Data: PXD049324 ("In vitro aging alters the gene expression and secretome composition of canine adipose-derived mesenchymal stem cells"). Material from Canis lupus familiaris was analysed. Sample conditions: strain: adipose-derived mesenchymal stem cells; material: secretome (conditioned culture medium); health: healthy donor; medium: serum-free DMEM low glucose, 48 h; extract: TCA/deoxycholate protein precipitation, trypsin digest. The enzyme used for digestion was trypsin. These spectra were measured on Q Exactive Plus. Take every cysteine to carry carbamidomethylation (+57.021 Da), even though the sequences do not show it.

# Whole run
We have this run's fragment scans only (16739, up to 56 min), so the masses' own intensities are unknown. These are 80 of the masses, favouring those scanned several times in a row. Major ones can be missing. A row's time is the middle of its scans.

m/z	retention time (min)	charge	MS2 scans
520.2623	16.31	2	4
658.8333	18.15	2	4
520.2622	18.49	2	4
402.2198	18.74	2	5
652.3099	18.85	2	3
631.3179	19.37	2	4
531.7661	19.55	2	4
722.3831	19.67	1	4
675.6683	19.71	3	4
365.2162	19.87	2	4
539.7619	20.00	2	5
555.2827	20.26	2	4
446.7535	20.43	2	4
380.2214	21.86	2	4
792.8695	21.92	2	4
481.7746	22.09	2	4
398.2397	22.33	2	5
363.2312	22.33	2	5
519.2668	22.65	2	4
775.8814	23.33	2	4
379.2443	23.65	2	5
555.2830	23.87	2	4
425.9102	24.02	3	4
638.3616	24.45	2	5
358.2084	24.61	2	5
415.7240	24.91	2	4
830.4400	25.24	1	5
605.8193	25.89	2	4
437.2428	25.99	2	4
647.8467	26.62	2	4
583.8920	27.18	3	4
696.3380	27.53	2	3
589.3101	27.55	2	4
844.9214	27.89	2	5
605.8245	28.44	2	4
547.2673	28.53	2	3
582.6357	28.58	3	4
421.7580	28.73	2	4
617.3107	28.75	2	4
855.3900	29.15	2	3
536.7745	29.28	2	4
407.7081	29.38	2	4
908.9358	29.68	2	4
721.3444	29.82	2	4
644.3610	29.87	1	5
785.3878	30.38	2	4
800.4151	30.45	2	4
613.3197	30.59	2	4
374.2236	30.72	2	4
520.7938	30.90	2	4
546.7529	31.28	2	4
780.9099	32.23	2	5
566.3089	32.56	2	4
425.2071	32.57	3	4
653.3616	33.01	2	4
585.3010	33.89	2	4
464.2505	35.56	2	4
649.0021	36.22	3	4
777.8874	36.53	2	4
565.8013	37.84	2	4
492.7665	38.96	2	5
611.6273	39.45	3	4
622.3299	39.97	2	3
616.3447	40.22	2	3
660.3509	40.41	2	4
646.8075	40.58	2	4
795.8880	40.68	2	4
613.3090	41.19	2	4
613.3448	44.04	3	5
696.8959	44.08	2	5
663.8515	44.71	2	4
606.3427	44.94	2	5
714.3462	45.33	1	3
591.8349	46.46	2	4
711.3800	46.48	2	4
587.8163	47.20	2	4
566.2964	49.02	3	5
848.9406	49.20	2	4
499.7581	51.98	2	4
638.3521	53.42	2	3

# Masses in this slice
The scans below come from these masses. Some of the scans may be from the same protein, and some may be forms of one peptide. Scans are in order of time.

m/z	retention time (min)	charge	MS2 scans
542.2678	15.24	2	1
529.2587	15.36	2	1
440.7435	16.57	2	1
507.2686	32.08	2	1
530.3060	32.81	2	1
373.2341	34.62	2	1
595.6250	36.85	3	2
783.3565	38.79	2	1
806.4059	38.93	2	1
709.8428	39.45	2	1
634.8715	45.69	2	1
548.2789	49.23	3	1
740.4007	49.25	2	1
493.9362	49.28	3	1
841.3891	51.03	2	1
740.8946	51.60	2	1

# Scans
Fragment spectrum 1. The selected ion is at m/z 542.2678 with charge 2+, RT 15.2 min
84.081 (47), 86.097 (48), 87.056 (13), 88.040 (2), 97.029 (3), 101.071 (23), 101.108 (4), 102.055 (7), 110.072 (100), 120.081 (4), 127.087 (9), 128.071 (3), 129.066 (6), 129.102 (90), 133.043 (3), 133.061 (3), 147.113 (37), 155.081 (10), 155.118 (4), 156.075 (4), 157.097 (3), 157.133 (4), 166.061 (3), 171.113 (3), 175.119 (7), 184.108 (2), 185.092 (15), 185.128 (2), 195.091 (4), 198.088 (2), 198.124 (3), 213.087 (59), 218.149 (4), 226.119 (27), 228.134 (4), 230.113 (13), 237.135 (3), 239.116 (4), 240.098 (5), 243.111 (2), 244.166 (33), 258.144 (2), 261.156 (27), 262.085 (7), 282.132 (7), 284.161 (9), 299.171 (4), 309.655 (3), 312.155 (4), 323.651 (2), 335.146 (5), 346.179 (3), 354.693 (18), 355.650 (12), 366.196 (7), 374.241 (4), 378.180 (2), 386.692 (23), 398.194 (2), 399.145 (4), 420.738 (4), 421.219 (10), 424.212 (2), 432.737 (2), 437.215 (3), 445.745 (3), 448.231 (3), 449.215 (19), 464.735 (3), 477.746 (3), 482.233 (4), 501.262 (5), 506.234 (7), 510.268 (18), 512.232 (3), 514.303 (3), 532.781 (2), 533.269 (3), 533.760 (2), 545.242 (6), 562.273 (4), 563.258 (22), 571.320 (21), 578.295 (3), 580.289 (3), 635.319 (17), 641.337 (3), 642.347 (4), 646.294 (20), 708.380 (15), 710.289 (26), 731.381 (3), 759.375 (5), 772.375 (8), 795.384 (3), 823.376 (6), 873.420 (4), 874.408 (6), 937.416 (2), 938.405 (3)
Candidate: (+26)-EGVHGGM(ox)INK
How sure: 90%
Fragment assignments:
147.113	y1 +K
261.156	y2 +N
374.241	y3 +I
578.295	y5 +GM(ox)
635.319	y6 +G
772.375	y7 +H
386.692	y7²⁺
464.735	y9²⁺ +GV
213.087	b2 +(+26)-EG
312.155	b3 +V
449.215	b4 +H
506.234	b5 +G
563.258	b6 +G
282.132	b6²⁺
710.289	b7 +M(ox)
355.650	b7²⁺
823.376	b8 +I
937.416	b9 +N
129.102	y1-H2O
571.320	y6-CH4SO
708.380	y7-CH4SO
354.693	y7-CH4SO²⁺
378.180	y7-NH3²⁺
432.737	y9-CH4SO²⁺
545.242	b6-H2O
646.294	b7-CH4SO
759.375	b8-CH4SO
873.420	b9-CH4SO
128.071	a1
185.092	a2
284.161	a3
421.219	a4
795.384	a8
510.268	prec-CH4SO²⁺
157.097	internal GV
228.134	internal IN
237.135	internal VH
262.085	internal GGM(ox)
399.145	internal HGGM(ox)
84.081	immonium K-NH3
86.097	immonium L/I
87.056	immonium N
101.108	immonium K
102.055	immonium E
110.072	immonium H

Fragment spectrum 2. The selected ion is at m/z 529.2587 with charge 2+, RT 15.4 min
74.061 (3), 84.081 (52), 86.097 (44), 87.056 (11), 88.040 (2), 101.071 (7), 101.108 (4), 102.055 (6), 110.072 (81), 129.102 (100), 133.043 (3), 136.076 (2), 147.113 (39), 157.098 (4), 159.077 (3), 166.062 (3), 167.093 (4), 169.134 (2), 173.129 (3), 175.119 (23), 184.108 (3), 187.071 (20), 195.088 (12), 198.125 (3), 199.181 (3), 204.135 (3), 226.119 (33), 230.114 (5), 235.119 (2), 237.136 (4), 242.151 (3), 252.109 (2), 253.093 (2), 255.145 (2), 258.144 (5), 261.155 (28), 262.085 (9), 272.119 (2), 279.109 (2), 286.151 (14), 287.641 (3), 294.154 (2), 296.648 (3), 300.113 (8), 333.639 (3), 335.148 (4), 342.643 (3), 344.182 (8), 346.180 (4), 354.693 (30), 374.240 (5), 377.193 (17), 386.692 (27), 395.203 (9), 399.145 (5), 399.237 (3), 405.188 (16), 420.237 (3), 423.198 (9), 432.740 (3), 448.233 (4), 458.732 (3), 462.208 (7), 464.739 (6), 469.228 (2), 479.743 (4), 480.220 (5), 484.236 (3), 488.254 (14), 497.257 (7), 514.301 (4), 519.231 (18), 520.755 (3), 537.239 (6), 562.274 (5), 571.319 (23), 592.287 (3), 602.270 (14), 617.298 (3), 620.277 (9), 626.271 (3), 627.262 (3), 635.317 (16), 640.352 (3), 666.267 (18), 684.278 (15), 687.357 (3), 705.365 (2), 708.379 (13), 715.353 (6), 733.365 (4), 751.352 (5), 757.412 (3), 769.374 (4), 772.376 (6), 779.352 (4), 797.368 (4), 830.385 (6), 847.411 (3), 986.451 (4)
Against scan 1, the neutral mass is about 26.02 Da lighter. The peaks in common include scan 1's y1, y2, y3, y6, y7, y7²⁺ and y9²⁺. Moved by the same mass: that scan's b2 to 187.071, b4 to 423.198, b5 to 480.220, b6 to 537.239, b7 to 684.278.
Candidate: EGVHGGM(ox)INK
How sure: 99%
Fragment assignments:
147.113	y1 +K
261.155	y2 +N
374.240	y3 +I
635.317	y6 +GGM(ox)
772.376	y7 +H
386.692	y7²⁺
464.739	y9²⁺ +GV
187.071	b2 +EG
423.198	b4 +VH
480.220	b5 +G
537.239	b6 +G
684.278	b7 +M(ox)
342.643	b7²⁺
797.368	b8 +I
129.102	y1-H2O
514.301	y5-CH4SO
571.319	y6-CH4SO
708.379	y7-CH4SO
354.693	y7-CH4SO²⁺
432.740	y9-CH4SO²⁺
405.188	b4-H2O
462.208	b5-H2O
519.231	b6-H2O
620.277	b7-CH4SO
666.267	b7-H2O
333.639	b7-H2O²⁺
733.365	b8-CH4SO
779.352	b8-H2O
847.411	b9-CH4SO
102.055	a1
159.077	a2
258.144	a3
395.203	a4
497.257	prec-CH4SO²⁺
157.098	internal GV
167.093	internal HG-CO
195.088	internal HG
237.136	internal VH
252.109	internal HGG
262.085	internal GGM(ox)
294.154	internal GVH
399.145	internal HGGM(ox)
84.081	immonium K-NH3
86.097	immonium L/I
87.056	immonium N
101.108	immonium K
110.072	immonium H

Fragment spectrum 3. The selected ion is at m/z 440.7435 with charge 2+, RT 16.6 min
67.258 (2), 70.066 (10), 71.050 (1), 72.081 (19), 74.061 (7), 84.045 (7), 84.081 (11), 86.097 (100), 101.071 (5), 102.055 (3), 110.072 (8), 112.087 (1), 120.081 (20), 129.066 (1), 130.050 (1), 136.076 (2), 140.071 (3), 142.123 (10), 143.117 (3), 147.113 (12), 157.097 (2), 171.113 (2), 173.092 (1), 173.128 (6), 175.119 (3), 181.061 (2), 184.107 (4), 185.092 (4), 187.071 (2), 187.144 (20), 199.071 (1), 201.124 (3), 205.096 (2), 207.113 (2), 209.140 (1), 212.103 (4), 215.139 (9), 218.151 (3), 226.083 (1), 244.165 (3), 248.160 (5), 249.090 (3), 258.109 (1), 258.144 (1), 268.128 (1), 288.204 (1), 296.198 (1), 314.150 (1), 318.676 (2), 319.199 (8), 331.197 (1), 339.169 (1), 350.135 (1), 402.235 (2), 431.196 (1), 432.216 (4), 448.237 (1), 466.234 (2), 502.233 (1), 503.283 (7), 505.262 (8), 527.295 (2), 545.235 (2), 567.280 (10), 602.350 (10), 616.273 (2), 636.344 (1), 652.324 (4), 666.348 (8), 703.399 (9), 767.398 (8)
Candidate: ITVTM(ox)TAK
How sure: 99%
Fragment assignments:
147.113	y1 +K
218.151	y2 +A
319.199	y3 +T
466.234	y4 +M(ox)
567.280	y5 +T
666.348	y6 +V
767.398	y7 +T
215.139	b2 +IT
201.124	y2-NH3
402.235	y4-CH4SO
503.283	y5-CH4SO
602.350	y6-CH4SO
703.399	y7-CH4SO
296.198	b3-H2O
187.144	a2
173.092	internal TA
249.090	internal TM(ox)
350.135	internal TM(ox)T
72.081	immonium V
74.061	immonium T
84.081	immonium K-NH3
86.097	immonium L/I

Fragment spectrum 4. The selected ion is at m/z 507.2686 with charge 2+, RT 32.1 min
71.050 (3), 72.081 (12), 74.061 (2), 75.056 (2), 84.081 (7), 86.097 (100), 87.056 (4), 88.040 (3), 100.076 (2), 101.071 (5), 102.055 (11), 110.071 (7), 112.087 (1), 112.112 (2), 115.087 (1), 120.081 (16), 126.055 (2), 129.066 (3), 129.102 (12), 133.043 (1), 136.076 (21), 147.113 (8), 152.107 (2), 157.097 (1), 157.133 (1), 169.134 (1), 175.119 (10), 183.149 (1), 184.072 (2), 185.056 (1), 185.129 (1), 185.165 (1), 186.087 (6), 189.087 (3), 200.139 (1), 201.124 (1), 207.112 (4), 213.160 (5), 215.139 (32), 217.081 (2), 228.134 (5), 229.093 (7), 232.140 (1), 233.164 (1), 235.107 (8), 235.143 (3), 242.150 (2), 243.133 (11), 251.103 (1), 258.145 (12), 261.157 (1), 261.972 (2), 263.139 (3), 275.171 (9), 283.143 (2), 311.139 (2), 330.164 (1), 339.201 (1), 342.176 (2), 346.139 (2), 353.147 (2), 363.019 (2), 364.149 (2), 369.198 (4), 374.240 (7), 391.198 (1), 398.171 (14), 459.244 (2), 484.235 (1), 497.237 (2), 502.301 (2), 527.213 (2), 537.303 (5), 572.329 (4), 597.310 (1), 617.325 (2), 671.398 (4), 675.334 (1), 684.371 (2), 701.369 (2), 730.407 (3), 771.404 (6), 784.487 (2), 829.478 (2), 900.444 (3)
Candidate: LESFYVQK
How sure: 99%
Fragment assignments:
147.113	y1 +K
275.171	y2 +Q
374.240	y3 +V
537.303	y4 +Y
684.371	y5 +F
771.404	y6 +S
900.444	y7 +E
243.133	b2 +LE
330.164	b3 +S
129.102	y1-H2O
258.145	y2-NH3
215.139	a2
189.087	internal ES-CO
200.139	internal VQ-CO
207.112	internal SF-CO
217.081	internal ES
228.134	internal VQ
235.107	internal SF
235.143	internal YV-CO
263.139	internal YV
283.143	internal FY-CO
311.139	internal FY
346.139	internal ESF-H2O
364.149	internal ESF
391.198	internal YVQ
398.171	internal SFY
497.237	internal SFYV
527.213	internal ESFY
72.081	immonium V
84.081	immonium K-NH3
86.097	immonium L/I
101.071	immonium Q
102.055	immonium E
120.081	immonium F
136.076	immonium Y

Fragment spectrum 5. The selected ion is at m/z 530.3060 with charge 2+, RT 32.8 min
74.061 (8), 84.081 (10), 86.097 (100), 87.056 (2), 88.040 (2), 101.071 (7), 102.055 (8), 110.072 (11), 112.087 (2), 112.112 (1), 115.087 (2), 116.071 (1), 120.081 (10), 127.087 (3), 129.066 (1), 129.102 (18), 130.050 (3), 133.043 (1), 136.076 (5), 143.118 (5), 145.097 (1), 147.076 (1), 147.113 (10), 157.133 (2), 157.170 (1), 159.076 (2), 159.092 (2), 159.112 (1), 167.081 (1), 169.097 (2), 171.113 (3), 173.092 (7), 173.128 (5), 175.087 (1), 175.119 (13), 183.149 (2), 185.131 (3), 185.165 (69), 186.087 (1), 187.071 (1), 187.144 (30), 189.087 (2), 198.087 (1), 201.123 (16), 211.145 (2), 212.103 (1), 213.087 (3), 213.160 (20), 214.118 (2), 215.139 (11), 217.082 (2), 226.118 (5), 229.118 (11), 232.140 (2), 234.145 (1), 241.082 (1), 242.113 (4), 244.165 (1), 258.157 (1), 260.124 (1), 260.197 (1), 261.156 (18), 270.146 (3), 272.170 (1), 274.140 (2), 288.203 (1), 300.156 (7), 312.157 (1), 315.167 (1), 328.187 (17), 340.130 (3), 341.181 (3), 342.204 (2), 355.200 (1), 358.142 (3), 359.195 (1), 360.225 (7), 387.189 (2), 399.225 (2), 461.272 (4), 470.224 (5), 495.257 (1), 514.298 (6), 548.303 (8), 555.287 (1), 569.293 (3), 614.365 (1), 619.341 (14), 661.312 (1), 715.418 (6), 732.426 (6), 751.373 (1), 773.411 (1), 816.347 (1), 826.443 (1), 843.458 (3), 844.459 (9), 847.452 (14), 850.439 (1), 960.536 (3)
Candidate: VLDIASTVNK
How sure: 99%
Fragment assignments:
147.113	y1 +K
261.156	y2 +N
360.225	y3 +V
461.272	y4 +T
548.303	y5 +S
619.341	y6 +A
732.426	y7 +I
847.452	y8 +D
960.536	y9 +L
213.160	b2 +VL
328.187	b3 +D
129.102	y1-H2O
185.165	a2
157.133	internal IA-CO
159.076	internal AS
173.128	internal TV-CO
185.131	internal IA
189.087	internal ST
201.123	internal TV
214.118	internal VN
229.118	internal LD
242.113	internal AST-H2O
260.124	internal AST
300.156	internal DIA
315.167	internal TVN
342.204	internal LDI
359.195	internal ASTV
387.189	internal DIAS
74.061	immonium T
84.081	immonium K-NH3
86.097	immonium L/I
87.056	immonium N
88.040	immonium D

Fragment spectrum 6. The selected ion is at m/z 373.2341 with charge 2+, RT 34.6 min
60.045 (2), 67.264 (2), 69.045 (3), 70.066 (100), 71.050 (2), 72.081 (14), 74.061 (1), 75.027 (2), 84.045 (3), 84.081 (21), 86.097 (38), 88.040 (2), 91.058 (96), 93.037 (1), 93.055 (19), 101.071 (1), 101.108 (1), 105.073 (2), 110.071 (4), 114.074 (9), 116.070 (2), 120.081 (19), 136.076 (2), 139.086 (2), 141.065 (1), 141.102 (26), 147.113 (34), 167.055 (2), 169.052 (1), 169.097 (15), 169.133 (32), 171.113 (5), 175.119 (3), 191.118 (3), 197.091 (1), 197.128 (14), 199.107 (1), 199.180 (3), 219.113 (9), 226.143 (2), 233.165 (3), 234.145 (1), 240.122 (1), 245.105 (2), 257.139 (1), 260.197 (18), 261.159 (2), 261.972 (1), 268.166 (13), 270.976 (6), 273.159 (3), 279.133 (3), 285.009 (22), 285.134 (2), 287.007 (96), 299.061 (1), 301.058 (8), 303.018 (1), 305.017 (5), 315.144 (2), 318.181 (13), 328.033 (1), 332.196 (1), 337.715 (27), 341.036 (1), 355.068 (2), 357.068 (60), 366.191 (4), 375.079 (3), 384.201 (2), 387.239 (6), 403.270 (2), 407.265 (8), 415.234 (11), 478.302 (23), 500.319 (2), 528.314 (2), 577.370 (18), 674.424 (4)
Candidate: APVAFLK
How sure: 99%
Fragment assignments:
147.113	y1 +K
260.197	y2 +L
407.265	y3 +F
478.302	y4 +A
577.370	y5 +V
674.424	y6 +P
337.715	y6²⁺
169.097	b2 +AP
268.166	b3 +V
141.102	a2
169.133	internal PV-CO
171.113	internal VA
191.118	internal AF-CO
197.128	internal PV
219.113	internal AF
233.165	internal FL-CO
261.159	internal FL
318.181	internal VAF
332.196	internal AFL
415.234	internal PVAF
528.314	internal PVAFL
70.066	immonium P
72.081	immonium V
84.081	immonium K-NH3
86.097	immonium L/I
101.108	immonium K
120.081	immonium F

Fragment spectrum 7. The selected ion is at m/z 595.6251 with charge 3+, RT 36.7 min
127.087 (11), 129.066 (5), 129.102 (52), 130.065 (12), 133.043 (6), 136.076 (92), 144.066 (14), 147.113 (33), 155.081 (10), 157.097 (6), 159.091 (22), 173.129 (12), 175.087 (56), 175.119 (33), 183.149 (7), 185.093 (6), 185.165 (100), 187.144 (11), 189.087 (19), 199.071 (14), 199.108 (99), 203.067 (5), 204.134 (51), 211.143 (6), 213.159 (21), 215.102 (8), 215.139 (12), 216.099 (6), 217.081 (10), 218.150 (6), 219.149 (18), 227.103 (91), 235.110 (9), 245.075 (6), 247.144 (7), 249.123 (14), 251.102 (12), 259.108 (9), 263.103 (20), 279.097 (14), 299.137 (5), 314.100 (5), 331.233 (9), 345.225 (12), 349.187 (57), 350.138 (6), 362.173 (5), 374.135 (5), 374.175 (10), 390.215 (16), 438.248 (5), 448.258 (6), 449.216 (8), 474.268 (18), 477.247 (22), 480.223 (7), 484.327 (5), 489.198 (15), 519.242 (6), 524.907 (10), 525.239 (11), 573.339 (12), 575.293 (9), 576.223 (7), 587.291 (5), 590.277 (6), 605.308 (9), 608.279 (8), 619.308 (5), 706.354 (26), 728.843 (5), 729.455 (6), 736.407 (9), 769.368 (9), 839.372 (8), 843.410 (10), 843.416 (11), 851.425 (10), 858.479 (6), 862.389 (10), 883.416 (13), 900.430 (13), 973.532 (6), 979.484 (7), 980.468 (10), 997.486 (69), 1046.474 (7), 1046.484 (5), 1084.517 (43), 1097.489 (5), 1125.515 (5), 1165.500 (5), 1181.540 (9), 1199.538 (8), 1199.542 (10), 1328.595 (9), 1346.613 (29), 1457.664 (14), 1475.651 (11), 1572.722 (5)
Candidate: VIPEFDSPGHTQSWGK
How sure: 99%
Fragment assignments:
147.113	y1 +K
204.134	y2 +G
390.215	y3 +W
477.247	y4 +S
605.308	y5 +Q
706.354	y6 +T
843.410	y7 +H
900.430	y8 +G
997.486	y9 +P
1084.517	y10 +S
1199.542	y11 +D
1346.613	y12 +F
1475.651	y13 +E
1572.722	y14 +P
524.907	y14³⁺
213.159	b2 +VI
129.102	y1-H2O
587.291	y5-H2O
883.416	y8-NH3
979.484	y9-H2O
980.468	y9-NH3
1181.540	y11-H2O
1328.595	y12-H2O
1457.664	y13-H2O
185.165	a2
489.198	internal PEFD
608.279	internal PGHTQS
159.091	immonium W
525.239	y14³⁺ iso1

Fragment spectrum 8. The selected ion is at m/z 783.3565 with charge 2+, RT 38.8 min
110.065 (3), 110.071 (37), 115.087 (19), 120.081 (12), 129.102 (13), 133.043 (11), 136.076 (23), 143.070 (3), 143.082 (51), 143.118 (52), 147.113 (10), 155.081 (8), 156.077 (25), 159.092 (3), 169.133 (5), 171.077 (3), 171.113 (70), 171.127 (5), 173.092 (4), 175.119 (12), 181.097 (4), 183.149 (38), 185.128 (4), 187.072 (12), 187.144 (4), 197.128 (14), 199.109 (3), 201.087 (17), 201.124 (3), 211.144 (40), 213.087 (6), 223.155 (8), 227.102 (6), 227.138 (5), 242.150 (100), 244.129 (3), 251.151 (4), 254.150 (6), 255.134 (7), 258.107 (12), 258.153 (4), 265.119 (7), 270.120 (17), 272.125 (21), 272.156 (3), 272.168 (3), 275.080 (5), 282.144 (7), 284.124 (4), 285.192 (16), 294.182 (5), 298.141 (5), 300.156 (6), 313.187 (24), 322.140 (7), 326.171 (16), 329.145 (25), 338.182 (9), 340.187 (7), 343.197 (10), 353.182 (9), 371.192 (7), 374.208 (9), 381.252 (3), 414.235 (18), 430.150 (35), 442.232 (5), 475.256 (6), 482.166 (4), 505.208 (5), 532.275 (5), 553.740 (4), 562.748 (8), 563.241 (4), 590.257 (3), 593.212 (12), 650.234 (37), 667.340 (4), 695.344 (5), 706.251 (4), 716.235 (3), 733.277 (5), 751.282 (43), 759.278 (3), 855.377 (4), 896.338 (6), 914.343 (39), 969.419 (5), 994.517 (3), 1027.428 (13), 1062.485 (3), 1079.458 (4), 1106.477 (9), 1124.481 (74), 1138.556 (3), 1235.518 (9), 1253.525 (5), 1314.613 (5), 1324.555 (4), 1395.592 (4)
Candidate: GIAAEPLYTGYCNH
How sure: 99%
Fragment assignments:
156.077	y1 +H
270.120	y2 +N
430.150	y3 +C
593.212	y4 +Y
650.234	y5 +G
751.282	y6 +T
914.343	y7 +Y
1027.428	y8 +L
1124.481	y9 +P
562.748	y9²⁺
1253.525	y10 +E
1324.555	y11 +A
1395.592	y12 +A
171.113	b2 +GI
242.150	b3 +A
313.187	b4 +A
442.232	b5 +E
733.277	y6-H2O
896.338	y7-H2O
505.208	y8-H2O²⁺
1106.477	y9-H2O
553.740	y9-H2O²⁺
1235.518	y10-H2O
143.118	a2
285.192	a4
414.235	a5
115.087	internal AA-CO
143.082	internal AA
173.092	internal AE-CO
183.149	internal PL-CO
185.128	internal IA
199.109	internal EP-CO
201.087	internal AE
211.144	internal PL
227.102	internal EP
265.119	internal YT
272.125	internal AAE
275.080	internal CN
298.141	internal AEP
322.140	internal YTG
340.187	internal EPL
374.208	internal PLY
475.256	internal PLYT
482.166	internal TGYC
532.275	internal PLYTG
695.344	internal PLYTGY
110.071	immonium H
133.043	immonium C(cam)
136.076	immonium Y

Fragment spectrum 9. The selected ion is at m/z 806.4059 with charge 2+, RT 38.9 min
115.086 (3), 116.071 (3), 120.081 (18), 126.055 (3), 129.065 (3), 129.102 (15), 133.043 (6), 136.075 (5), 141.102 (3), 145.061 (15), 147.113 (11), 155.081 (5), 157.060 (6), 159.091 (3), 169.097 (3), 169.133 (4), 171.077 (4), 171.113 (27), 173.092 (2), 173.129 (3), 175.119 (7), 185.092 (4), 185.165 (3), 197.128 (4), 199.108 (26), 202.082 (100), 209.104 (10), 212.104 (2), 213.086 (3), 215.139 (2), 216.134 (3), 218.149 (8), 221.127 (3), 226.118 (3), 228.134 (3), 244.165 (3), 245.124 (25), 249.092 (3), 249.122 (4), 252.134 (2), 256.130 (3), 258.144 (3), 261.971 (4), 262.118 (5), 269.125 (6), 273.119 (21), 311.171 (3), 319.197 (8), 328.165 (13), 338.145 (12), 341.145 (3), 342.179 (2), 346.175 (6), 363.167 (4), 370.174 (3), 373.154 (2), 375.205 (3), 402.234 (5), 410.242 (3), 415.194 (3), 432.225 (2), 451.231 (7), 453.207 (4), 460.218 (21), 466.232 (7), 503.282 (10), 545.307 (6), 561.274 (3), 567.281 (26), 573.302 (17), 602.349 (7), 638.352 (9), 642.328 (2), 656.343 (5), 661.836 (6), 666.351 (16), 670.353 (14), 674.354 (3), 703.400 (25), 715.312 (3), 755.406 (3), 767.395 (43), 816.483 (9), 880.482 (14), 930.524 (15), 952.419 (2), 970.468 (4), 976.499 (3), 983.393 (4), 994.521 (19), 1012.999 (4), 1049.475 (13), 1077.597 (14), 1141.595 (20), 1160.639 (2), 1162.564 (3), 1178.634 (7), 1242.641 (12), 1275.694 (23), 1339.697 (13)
Against scan 3, this peptide measures about 731.32 Da heavier. Recurring here: scan 3's y1, y2, y3, y4, y5, y6 and y7.
Candidate: SGGAPTFNITVTM(ox)TAK
How sure: 99%
Fragment assignments:
147.113	y1 +K
218.149	y2 +A
319.197	y3 +T
466.232	y4 +M(ox)
567.281	y5 +T
666.351	y6 +V
767.395	y7 +T
880.482	y8 +I
994.521	y9 +N
1141.595	y10 +F
1242.641	y11 +T
1339.697	y12 +P
670.353	y12²⁺
145.061	b2 +SG
202.082	b3 +G
273.119	b4 +A
370.174	b5 +P
129.102	y1-H2O
402.234	y4-CH4SO
503.282	y5-CH4SO
602.349	y6-CH4SO
703.400	y7-CH4SO
816.483	y8-CH4SO
930.524	y9-CH4SO
1077.597	y10-CH4SO
1178.634	y11-CH4SO
1275.694	y12-CH4SO
638.352	y12-CH4SO²⁺
661.836	y12-NH3²⁺
453.207	b6-H2O
245.124	a4
342.179	a5
129.065	internal GA
141.102	internal AP-CO
155.081	internal TA-H2O
169.097	internal AP
171.113	internal PT-CO
173.092	internal TA
197.128	internal IT-H2O
199.108	internal PT
215.139	internal IT
221.127	internal TF-CO
226.118	internal GAP
228.134	internal NI
249.092	internal TM(ox)
249.122	internal TF
262.118	internal FN
328.165	internal PTF-H2O
346.175	internal PTF
363.167	internal TFN
375.205	internal FNI
460.218	internal PTFN
573.302	internal PTFNI
674.354	internal PTFNIT
120.081	immonium F

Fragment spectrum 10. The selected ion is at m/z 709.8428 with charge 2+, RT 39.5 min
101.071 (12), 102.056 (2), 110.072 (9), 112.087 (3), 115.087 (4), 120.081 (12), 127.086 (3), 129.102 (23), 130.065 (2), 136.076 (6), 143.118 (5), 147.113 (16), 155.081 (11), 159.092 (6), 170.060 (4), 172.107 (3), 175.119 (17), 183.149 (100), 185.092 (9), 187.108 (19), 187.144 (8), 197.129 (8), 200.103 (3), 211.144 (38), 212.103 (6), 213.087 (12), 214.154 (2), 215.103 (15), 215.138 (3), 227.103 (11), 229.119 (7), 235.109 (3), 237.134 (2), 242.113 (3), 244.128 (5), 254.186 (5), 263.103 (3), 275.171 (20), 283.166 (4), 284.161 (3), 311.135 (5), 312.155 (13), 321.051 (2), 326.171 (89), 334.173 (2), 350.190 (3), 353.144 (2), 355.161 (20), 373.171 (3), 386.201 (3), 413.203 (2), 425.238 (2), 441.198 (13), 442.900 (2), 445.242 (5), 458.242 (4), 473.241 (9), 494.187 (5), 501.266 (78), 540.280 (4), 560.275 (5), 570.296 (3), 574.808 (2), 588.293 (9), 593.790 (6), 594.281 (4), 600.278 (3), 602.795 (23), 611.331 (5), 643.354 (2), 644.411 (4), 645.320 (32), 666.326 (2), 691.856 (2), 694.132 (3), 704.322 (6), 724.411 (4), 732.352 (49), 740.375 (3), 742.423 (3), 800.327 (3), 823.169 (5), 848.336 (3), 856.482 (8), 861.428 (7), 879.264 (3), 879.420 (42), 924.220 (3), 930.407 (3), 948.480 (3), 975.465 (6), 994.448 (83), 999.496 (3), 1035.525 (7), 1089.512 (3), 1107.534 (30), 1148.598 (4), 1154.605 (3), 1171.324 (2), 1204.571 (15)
Candidate: VDPLDFSGSPEQK
How sure: 99%
Fragment assignments:
147.113	y1 +K
275.171	y2 +Q
501.266	y4 +PE
588.293	y5 +S
645.320	y6 +G
732.352	y7 +S
879.420	y8 +F
994.448	y9 +D
1107.534	y10 +L
602.795	y11²⁺ +P
215.103	b2 +VD
312.155	b3 +P
425.238	b4 +L
129.102	y1-H2O
386.201	y3-H2O
1089.512	y10-H2O
593.790	y11-H2O²⁺
594.281	y11-NH3²⁺
187.108	a2
284.161	a3
183.149	internal PL-CO
185.092	internal SP
211.144	internal PL
213.087	internal DP
227.103	internal PE
229.119	internal LD
235.109	internal FS
242.113	internal GSP
263.103	internal DF
326.171	internal DPL
355.161	internal PEQ
441.198	internal DPLD
473.241	internal PLDF
560.275	internal PLDFS
101.071	immonium Q
102.056	immonium E
120.081	immonium F

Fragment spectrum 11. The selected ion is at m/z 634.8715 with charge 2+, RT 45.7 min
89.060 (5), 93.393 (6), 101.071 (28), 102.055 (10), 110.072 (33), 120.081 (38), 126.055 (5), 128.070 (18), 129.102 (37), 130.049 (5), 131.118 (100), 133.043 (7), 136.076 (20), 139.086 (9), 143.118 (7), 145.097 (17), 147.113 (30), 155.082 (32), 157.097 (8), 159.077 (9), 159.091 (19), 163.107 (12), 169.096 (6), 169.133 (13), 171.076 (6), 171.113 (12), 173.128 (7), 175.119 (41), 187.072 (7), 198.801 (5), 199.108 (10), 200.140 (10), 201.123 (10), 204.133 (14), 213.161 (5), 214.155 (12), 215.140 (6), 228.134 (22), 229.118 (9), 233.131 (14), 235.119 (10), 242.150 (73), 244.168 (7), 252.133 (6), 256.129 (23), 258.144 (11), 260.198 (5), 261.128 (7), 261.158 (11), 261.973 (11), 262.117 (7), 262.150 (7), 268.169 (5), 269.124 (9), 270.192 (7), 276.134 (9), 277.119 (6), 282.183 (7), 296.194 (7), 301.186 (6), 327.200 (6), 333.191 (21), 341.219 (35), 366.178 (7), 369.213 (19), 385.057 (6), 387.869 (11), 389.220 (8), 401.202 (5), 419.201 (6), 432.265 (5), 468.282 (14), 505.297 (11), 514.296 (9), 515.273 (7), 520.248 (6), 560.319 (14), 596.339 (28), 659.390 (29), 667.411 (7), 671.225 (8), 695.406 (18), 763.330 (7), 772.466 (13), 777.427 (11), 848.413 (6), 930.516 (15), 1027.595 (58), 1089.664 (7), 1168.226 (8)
Candidate: LQPGTIVQVWK
How sure: 99%
Fragment assignments:
147.113	y1 +K
333.191	y2 +W
432.265	y3 +V
560.319	y4 +Q
659.390	y5 +V
772.466	y6 +I
1027.595	y9 +PGT
514.296	y9²⁺
242.150	b2 +LQ
129.102	y1-H2O
505.297	y9-H2O²⁺
214.155	a2
256.129	internal PGT
327.200	internal VQV
341.219	internal IVQ
369.213	internal PGTI
468.282	internal PGTIV
596.339	internal PGTIVQ
101.071	immonium Q
159.091	immonium W

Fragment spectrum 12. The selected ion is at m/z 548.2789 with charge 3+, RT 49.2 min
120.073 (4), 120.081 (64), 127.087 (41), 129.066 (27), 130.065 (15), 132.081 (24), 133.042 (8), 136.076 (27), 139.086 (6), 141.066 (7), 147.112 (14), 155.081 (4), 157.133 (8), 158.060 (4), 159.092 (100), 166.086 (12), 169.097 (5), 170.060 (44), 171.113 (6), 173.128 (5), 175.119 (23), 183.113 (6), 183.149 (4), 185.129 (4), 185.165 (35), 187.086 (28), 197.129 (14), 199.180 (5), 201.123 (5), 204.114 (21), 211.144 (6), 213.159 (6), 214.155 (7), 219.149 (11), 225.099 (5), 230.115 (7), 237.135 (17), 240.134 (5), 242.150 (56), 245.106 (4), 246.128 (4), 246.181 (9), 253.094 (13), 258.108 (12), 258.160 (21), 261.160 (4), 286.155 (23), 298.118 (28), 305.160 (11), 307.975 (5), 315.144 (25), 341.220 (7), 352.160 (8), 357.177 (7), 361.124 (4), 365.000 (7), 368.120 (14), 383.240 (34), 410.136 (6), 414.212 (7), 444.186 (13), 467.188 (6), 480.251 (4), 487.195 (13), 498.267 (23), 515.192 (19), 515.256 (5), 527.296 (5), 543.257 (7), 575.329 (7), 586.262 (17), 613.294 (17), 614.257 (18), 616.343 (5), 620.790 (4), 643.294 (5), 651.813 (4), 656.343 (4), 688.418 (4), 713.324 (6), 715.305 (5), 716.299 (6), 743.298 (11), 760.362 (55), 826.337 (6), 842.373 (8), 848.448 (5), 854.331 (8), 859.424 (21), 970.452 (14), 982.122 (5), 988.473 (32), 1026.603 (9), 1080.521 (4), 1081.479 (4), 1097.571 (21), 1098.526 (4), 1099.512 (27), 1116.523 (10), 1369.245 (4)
Candidate: GAIVWQEVFDDHVK
How sure: 99%
Fragment assignments:
147.112	y1 +K
246.181	y2 +V
383.240	y3 +H
498.267	y4 +D
613.294	y5 +D
760.362	y6 +F
859.424	y7 +V
988.473	y8 +E
1116.523	y9 +Q
651.813	y10²⁺ +W
129.066	b2 +GA
242.150	b3 +I
341.220	b4 +V
527.296	b5 +W
480.251	y4-H2O
1098.526	y9-H2O
1099.512	y9-NH3
643.294	y10-NH3²⁺
214.155	a3
352.160	internal DHV
357.177	internal QEV
368.120	internal DDH
414.212	internal VWQ
444.186	internal WQE
467.188	internal DDHV
515.192	internal FDDH
543.257	internal VWQE
120.081	immonium F
159.092	immonium W

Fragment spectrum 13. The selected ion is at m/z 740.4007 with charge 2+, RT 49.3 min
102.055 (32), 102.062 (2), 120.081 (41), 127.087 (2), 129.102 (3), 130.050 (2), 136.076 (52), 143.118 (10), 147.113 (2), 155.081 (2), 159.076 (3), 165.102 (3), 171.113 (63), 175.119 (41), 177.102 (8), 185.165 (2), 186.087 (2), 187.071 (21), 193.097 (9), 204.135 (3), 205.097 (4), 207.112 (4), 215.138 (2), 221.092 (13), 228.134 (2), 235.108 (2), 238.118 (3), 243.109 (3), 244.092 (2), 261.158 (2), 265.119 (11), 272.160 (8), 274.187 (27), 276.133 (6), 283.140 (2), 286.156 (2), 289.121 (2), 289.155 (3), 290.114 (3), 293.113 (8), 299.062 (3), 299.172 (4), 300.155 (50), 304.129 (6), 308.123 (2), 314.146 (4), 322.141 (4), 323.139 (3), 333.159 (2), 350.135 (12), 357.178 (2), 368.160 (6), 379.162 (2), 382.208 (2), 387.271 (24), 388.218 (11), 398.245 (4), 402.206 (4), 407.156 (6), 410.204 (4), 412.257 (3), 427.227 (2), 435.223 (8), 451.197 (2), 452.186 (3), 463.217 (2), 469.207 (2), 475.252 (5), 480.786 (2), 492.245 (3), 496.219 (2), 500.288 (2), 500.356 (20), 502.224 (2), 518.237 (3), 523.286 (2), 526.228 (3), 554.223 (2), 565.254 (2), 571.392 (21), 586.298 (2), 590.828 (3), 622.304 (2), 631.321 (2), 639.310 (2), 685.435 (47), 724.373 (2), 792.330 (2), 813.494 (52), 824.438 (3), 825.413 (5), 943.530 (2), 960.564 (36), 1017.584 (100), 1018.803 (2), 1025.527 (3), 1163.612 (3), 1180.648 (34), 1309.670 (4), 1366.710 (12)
Candidate: LGEYGFQNALIVR
How sure: 65%
Also possible: LGEYGFQNALLVR, 30%
Mass alone cannot separate the I and L versions.
Fragment assignments under the best match:
175.119	y1 +R
274.187	y2 +V
387.271	y3 +I
500.356	y4 +L
571.392	y5 +A
685.435	y6 +N
813.494	y7 +Q
960.564	y8 +F
480.786	y8²⁺
1017.584	y9 +G
1180.648	y10 +Y
590.828	y10²⁺
1366.710	y12 +GE
171.113	b2 +LG
300.155	b3 +E
463.217	b4 +Y
943.530	y8-NH3
1163.612	y10-NH3
143.118	a2
272.160	a3
435.223	a4
159.076	internal GE-CO
177.102	internal GF-CO
186.087	internal NA
187.071	internal GE
193.097	internal YG-CO
205.097	internal GF
221.092	internal YG
243.109	internal QN
265.119	internal EY-CO
276.133	internal FQ
293.113	internal EY
299.172	internal NAL
314.146	internal QNA
333.159	internal GFQ
350.135	internal GEY
368.160	internal YGF
407.156	internal GEYG
412.257	internal NALI
427.227	internal QNAL
496.219	internal YGFQ
102.055	immonium E
120.081	immonium F
136.076	immonium Y

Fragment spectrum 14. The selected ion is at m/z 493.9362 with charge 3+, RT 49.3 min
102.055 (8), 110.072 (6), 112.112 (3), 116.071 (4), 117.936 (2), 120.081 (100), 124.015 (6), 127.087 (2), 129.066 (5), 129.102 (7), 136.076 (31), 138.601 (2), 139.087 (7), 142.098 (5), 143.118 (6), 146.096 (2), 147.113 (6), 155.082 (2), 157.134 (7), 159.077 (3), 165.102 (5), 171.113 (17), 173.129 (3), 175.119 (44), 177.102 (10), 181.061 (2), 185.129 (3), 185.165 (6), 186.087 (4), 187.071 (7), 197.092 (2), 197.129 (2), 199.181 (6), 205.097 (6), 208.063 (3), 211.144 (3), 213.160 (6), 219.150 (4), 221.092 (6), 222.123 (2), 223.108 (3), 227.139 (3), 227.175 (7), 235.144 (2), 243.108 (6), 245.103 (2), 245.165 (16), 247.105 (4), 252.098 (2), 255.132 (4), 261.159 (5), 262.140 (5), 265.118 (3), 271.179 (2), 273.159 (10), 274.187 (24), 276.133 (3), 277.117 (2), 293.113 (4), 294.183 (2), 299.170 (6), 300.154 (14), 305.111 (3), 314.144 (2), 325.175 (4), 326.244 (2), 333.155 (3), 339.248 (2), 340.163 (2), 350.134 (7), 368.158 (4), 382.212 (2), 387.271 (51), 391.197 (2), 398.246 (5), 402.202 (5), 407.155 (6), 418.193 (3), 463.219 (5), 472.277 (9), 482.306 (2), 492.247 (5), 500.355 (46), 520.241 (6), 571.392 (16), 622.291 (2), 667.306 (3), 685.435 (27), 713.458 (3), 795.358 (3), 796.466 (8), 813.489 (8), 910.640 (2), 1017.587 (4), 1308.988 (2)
Candidate: LGEYGFQNALIVR
How sure: 65%
Also possible: LGEYGFQNALLVR, 30%
Mass alone cannot separate the I and L versions.
Fragment assignments under the best match:
175.119	y1 +R
274.187	y2 +V
387.271	y3 +I
500.355	y4 +L
571.392	y5 +A
685.435	y6 +N
813.489	y7 +Q
1017.587	y9 +GF
171.113	b2 +LG
300.154	b3 +E
463.219	b4 +Y
520.241	b5 +G
667.306	b6 +F
796.466	y7-NH3
143.118	a2
492.247	a5
157.134	internal AL-CO
159.077	internal GE-CO
177.102	internal GF-CO
185.129	internal AL
185.165	internal IV-CO
186.087	internal NA
187.071	internal GE
199.181	internal LI-CO
205.097	internal GF
213.160	internal IV
221.092	internal YG
227.175	internal LI
243.108	internal QN
265.118	internal EY-CO
276.133	internal FQ
293.113	internal EY
299.170	internal NAL
314.144	internal QNA
326.244	internal LIV
333.155	internal GFQ
350.134	internal GEY
368.158	internal YGF
407.155	internal GEYG
102.055	immonium E
120.081	immonium F
136.076	immonium Y

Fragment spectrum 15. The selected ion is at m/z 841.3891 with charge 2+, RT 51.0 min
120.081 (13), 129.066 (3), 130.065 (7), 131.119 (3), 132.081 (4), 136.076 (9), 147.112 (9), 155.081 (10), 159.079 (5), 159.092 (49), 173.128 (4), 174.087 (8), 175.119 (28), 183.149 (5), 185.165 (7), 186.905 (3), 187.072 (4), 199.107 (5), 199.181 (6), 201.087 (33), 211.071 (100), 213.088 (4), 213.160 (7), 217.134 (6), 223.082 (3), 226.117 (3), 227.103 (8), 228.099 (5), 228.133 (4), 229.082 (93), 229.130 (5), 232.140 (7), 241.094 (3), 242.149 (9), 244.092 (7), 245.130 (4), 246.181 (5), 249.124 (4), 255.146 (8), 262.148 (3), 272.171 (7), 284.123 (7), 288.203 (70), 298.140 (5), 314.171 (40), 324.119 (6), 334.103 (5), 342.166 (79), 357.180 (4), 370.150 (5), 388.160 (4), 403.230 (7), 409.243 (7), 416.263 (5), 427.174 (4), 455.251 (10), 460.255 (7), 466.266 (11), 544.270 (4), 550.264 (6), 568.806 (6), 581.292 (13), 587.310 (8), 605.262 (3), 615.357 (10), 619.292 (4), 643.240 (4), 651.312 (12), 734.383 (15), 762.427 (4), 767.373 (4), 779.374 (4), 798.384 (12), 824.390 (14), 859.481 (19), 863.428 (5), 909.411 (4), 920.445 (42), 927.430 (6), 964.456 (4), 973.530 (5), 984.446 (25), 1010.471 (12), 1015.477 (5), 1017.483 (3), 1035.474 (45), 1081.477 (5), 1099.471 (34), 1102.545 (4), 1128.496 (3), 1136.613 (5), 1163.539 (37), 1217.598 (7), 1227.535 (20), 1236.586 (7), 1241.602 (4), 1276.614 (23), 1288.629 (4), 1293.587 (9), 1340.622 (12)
Candidate: (+26)-DSLLQDGEFTM(ox)DLR
How sure: 90%
Fragment assignments:
175.119	y1 +R
288.203	y2 +L
403.230	y3 +D
550.264	y4 +M(ox)
651.312	y5 +T
798.384	y6 +F
927.430	y7 +E
984.446	y8 +G
1099.471	y9 +D
1227.535	y10 +Q
1340.622	y11 +L
229.082	b2 +(+26)-DS
342.166	b3 +L
455.251	b4 +L
734.383	y6-CH4SO
863.428	y7-CH4SO
909.411	y7-H2O
920.445	y8-CH4SO
1035.474	y9-CH4SO
1163.539	y10-CH4SO
605.262	y10-H2O²⁺
1276.614	y11-CH4SO
211.071	b2-H2O
201.087	a2
314.171	a3
187.072	internal GE
242.149	internal LQ
244.092	internal QD
249.124	internal FT
120.081	immonium F

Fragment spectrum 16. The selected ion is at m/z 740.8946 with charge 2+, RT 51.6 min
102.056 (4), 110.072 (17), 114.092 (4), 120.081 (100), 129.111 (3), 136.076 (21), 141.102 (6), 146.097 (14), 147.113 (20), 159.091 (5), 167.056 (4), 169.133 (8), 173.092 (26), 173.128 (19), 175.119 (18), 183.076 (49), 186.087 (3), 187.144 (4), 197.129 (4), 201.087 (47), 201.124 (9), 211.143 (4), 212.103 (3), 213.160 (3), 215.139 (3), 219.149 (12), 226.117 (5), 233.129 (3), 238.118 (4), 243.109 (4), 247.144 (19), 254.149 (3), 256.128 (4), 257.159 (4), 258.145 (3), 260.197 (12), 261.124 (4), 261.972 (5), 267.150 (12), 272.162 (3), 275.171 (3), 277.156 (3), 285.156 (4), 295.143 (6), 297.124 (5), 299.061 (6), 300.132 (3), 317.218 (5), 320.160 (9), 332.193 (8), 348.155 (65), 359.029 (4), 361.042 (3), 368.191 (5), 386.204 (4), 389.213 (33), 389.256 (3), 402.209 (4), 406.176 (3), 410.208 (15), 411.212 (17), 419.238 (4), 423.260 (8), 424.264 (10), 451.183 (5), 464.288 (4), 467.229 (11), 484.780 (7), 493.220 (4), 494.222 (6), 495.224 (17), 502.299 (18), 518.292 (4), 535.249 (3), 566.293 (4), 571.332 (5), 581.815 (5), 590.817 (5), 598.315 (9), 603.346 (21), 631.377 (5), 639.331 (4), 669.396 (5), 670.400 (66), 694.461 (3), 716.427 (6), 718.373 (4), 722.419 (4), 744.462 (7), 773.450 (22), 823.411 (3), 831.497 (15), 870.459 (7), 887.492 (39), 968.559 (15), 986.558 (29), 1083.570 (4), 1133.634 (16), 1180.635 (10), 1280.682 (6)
Candidate: (+26)-SSFFVNGLTLGGQK
How sure: 90%
Fragment assignments:
147.113	y1 +K
275.171	y2 +Q
332.193	y3 +G
389.213	y4 +G
502.299	y5 +L
603.346	y6 +T
716.427	y7 +L
773.450	y8 +G
887.492	y9 +N
986.558	y10 +V
1133.634	y11 +F
201.087	b2 +(+26)-SS
348.155	b3 +F
495.224	b4 +F
257.159	y2-H2O
258.145	y2-NH3
870.459	y9-NH3
968.559	y10-H2O
484.780	y10-H2O²⁺
183.076	b2-H2O
173.092	a2
320.160	a3
467.229	a4
186.087	internal GQ
187.144	internal LT-CO
197.129	internal LT-H2O
215.139	internal LT
219.149	internal FV-CO
243.109	internal GGQ
247.144	internal FV
254.149	internal GLT-H2O
267.150	internal FF-CO
272.162	internal GLT
285.156	internal NGL
295.143	internal FF
386.204	internal NGLT
120.081	immonium F

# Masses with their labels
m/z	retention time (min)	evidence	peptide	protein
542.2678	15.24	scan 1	(+26)-EGVHGGM(ox)INK	PFN1
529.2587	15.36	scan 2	EGVHGGM(ox)INK	PFN1
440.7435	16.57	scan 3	ITVTM(ox)TAK	PFN1
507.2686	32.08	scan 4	LESFYVQK	Beta-hexosaminidase subunit beta (A0A8C0RZL9)
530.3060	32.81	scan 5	VLDIASTVNK	Beta-hexosaminidase subunit beta (A0A8C0RZL9)
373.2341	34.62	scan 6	APVAFLK	Beta-hexosaminidase subunit beta (A0A8C0RZL9)
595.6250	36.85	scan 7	VIPEFDSPGHTQSWGK	Beta-hexosaminidase subunit beta (A0A8C0RZL9)
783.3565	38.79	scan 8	GIAAEPLYTGYCNH	Beta-hexosaminidase subunit beta (A0A8C0RZL9)
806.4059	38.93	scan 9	SGGAPTFNITVTM(ox)TAK	PFN1
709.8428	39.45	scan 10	VDPLDFSGSPEQK	Beta-hexosaminidase subunit beta (A0A8C0RZL9)
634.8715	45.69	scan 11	LQPGTIVQVWK	Beta-hexosaminidase subunit beta (A0A8C0RZL9)
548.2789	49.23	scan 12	GAIVWQEVFDDHVK	Beta-hexosaminidase subunit beta (A0A8C0RZL9)
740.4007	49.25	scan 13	LGEYGFQNALIVR (I or L uncertain)	ALB of Bos taurus, a contaminant
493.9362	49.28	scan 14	LGEYGFQNALIVR (I or L uncertain)	ALB of Bos taurus, a contaminant
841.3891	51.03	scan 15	(+26)-DSLLQDGEFTM(ox)DLR	PFN1
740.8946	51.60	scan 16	(+26)-SSFFVNGLTLGGQK	PFN1

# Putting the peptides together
- Scans 1, 2, 3, 9, 15 and 16: 5 peptides of Profilin (PFN1, A0A8C0PGH0). These scans cover residues 57-70, 76-89, 93-108 and 117-126 of its 140 residues.
- Scans 4, 5, 6, 7, 8, 10, 11 and 12: 8 peptides of Beta-hexosaminidase subunit beta (A0A8C0RZL9). These scans cover residues 326-332, 456-471, 554-596, 637-649 and 711-724 of its 724 residues.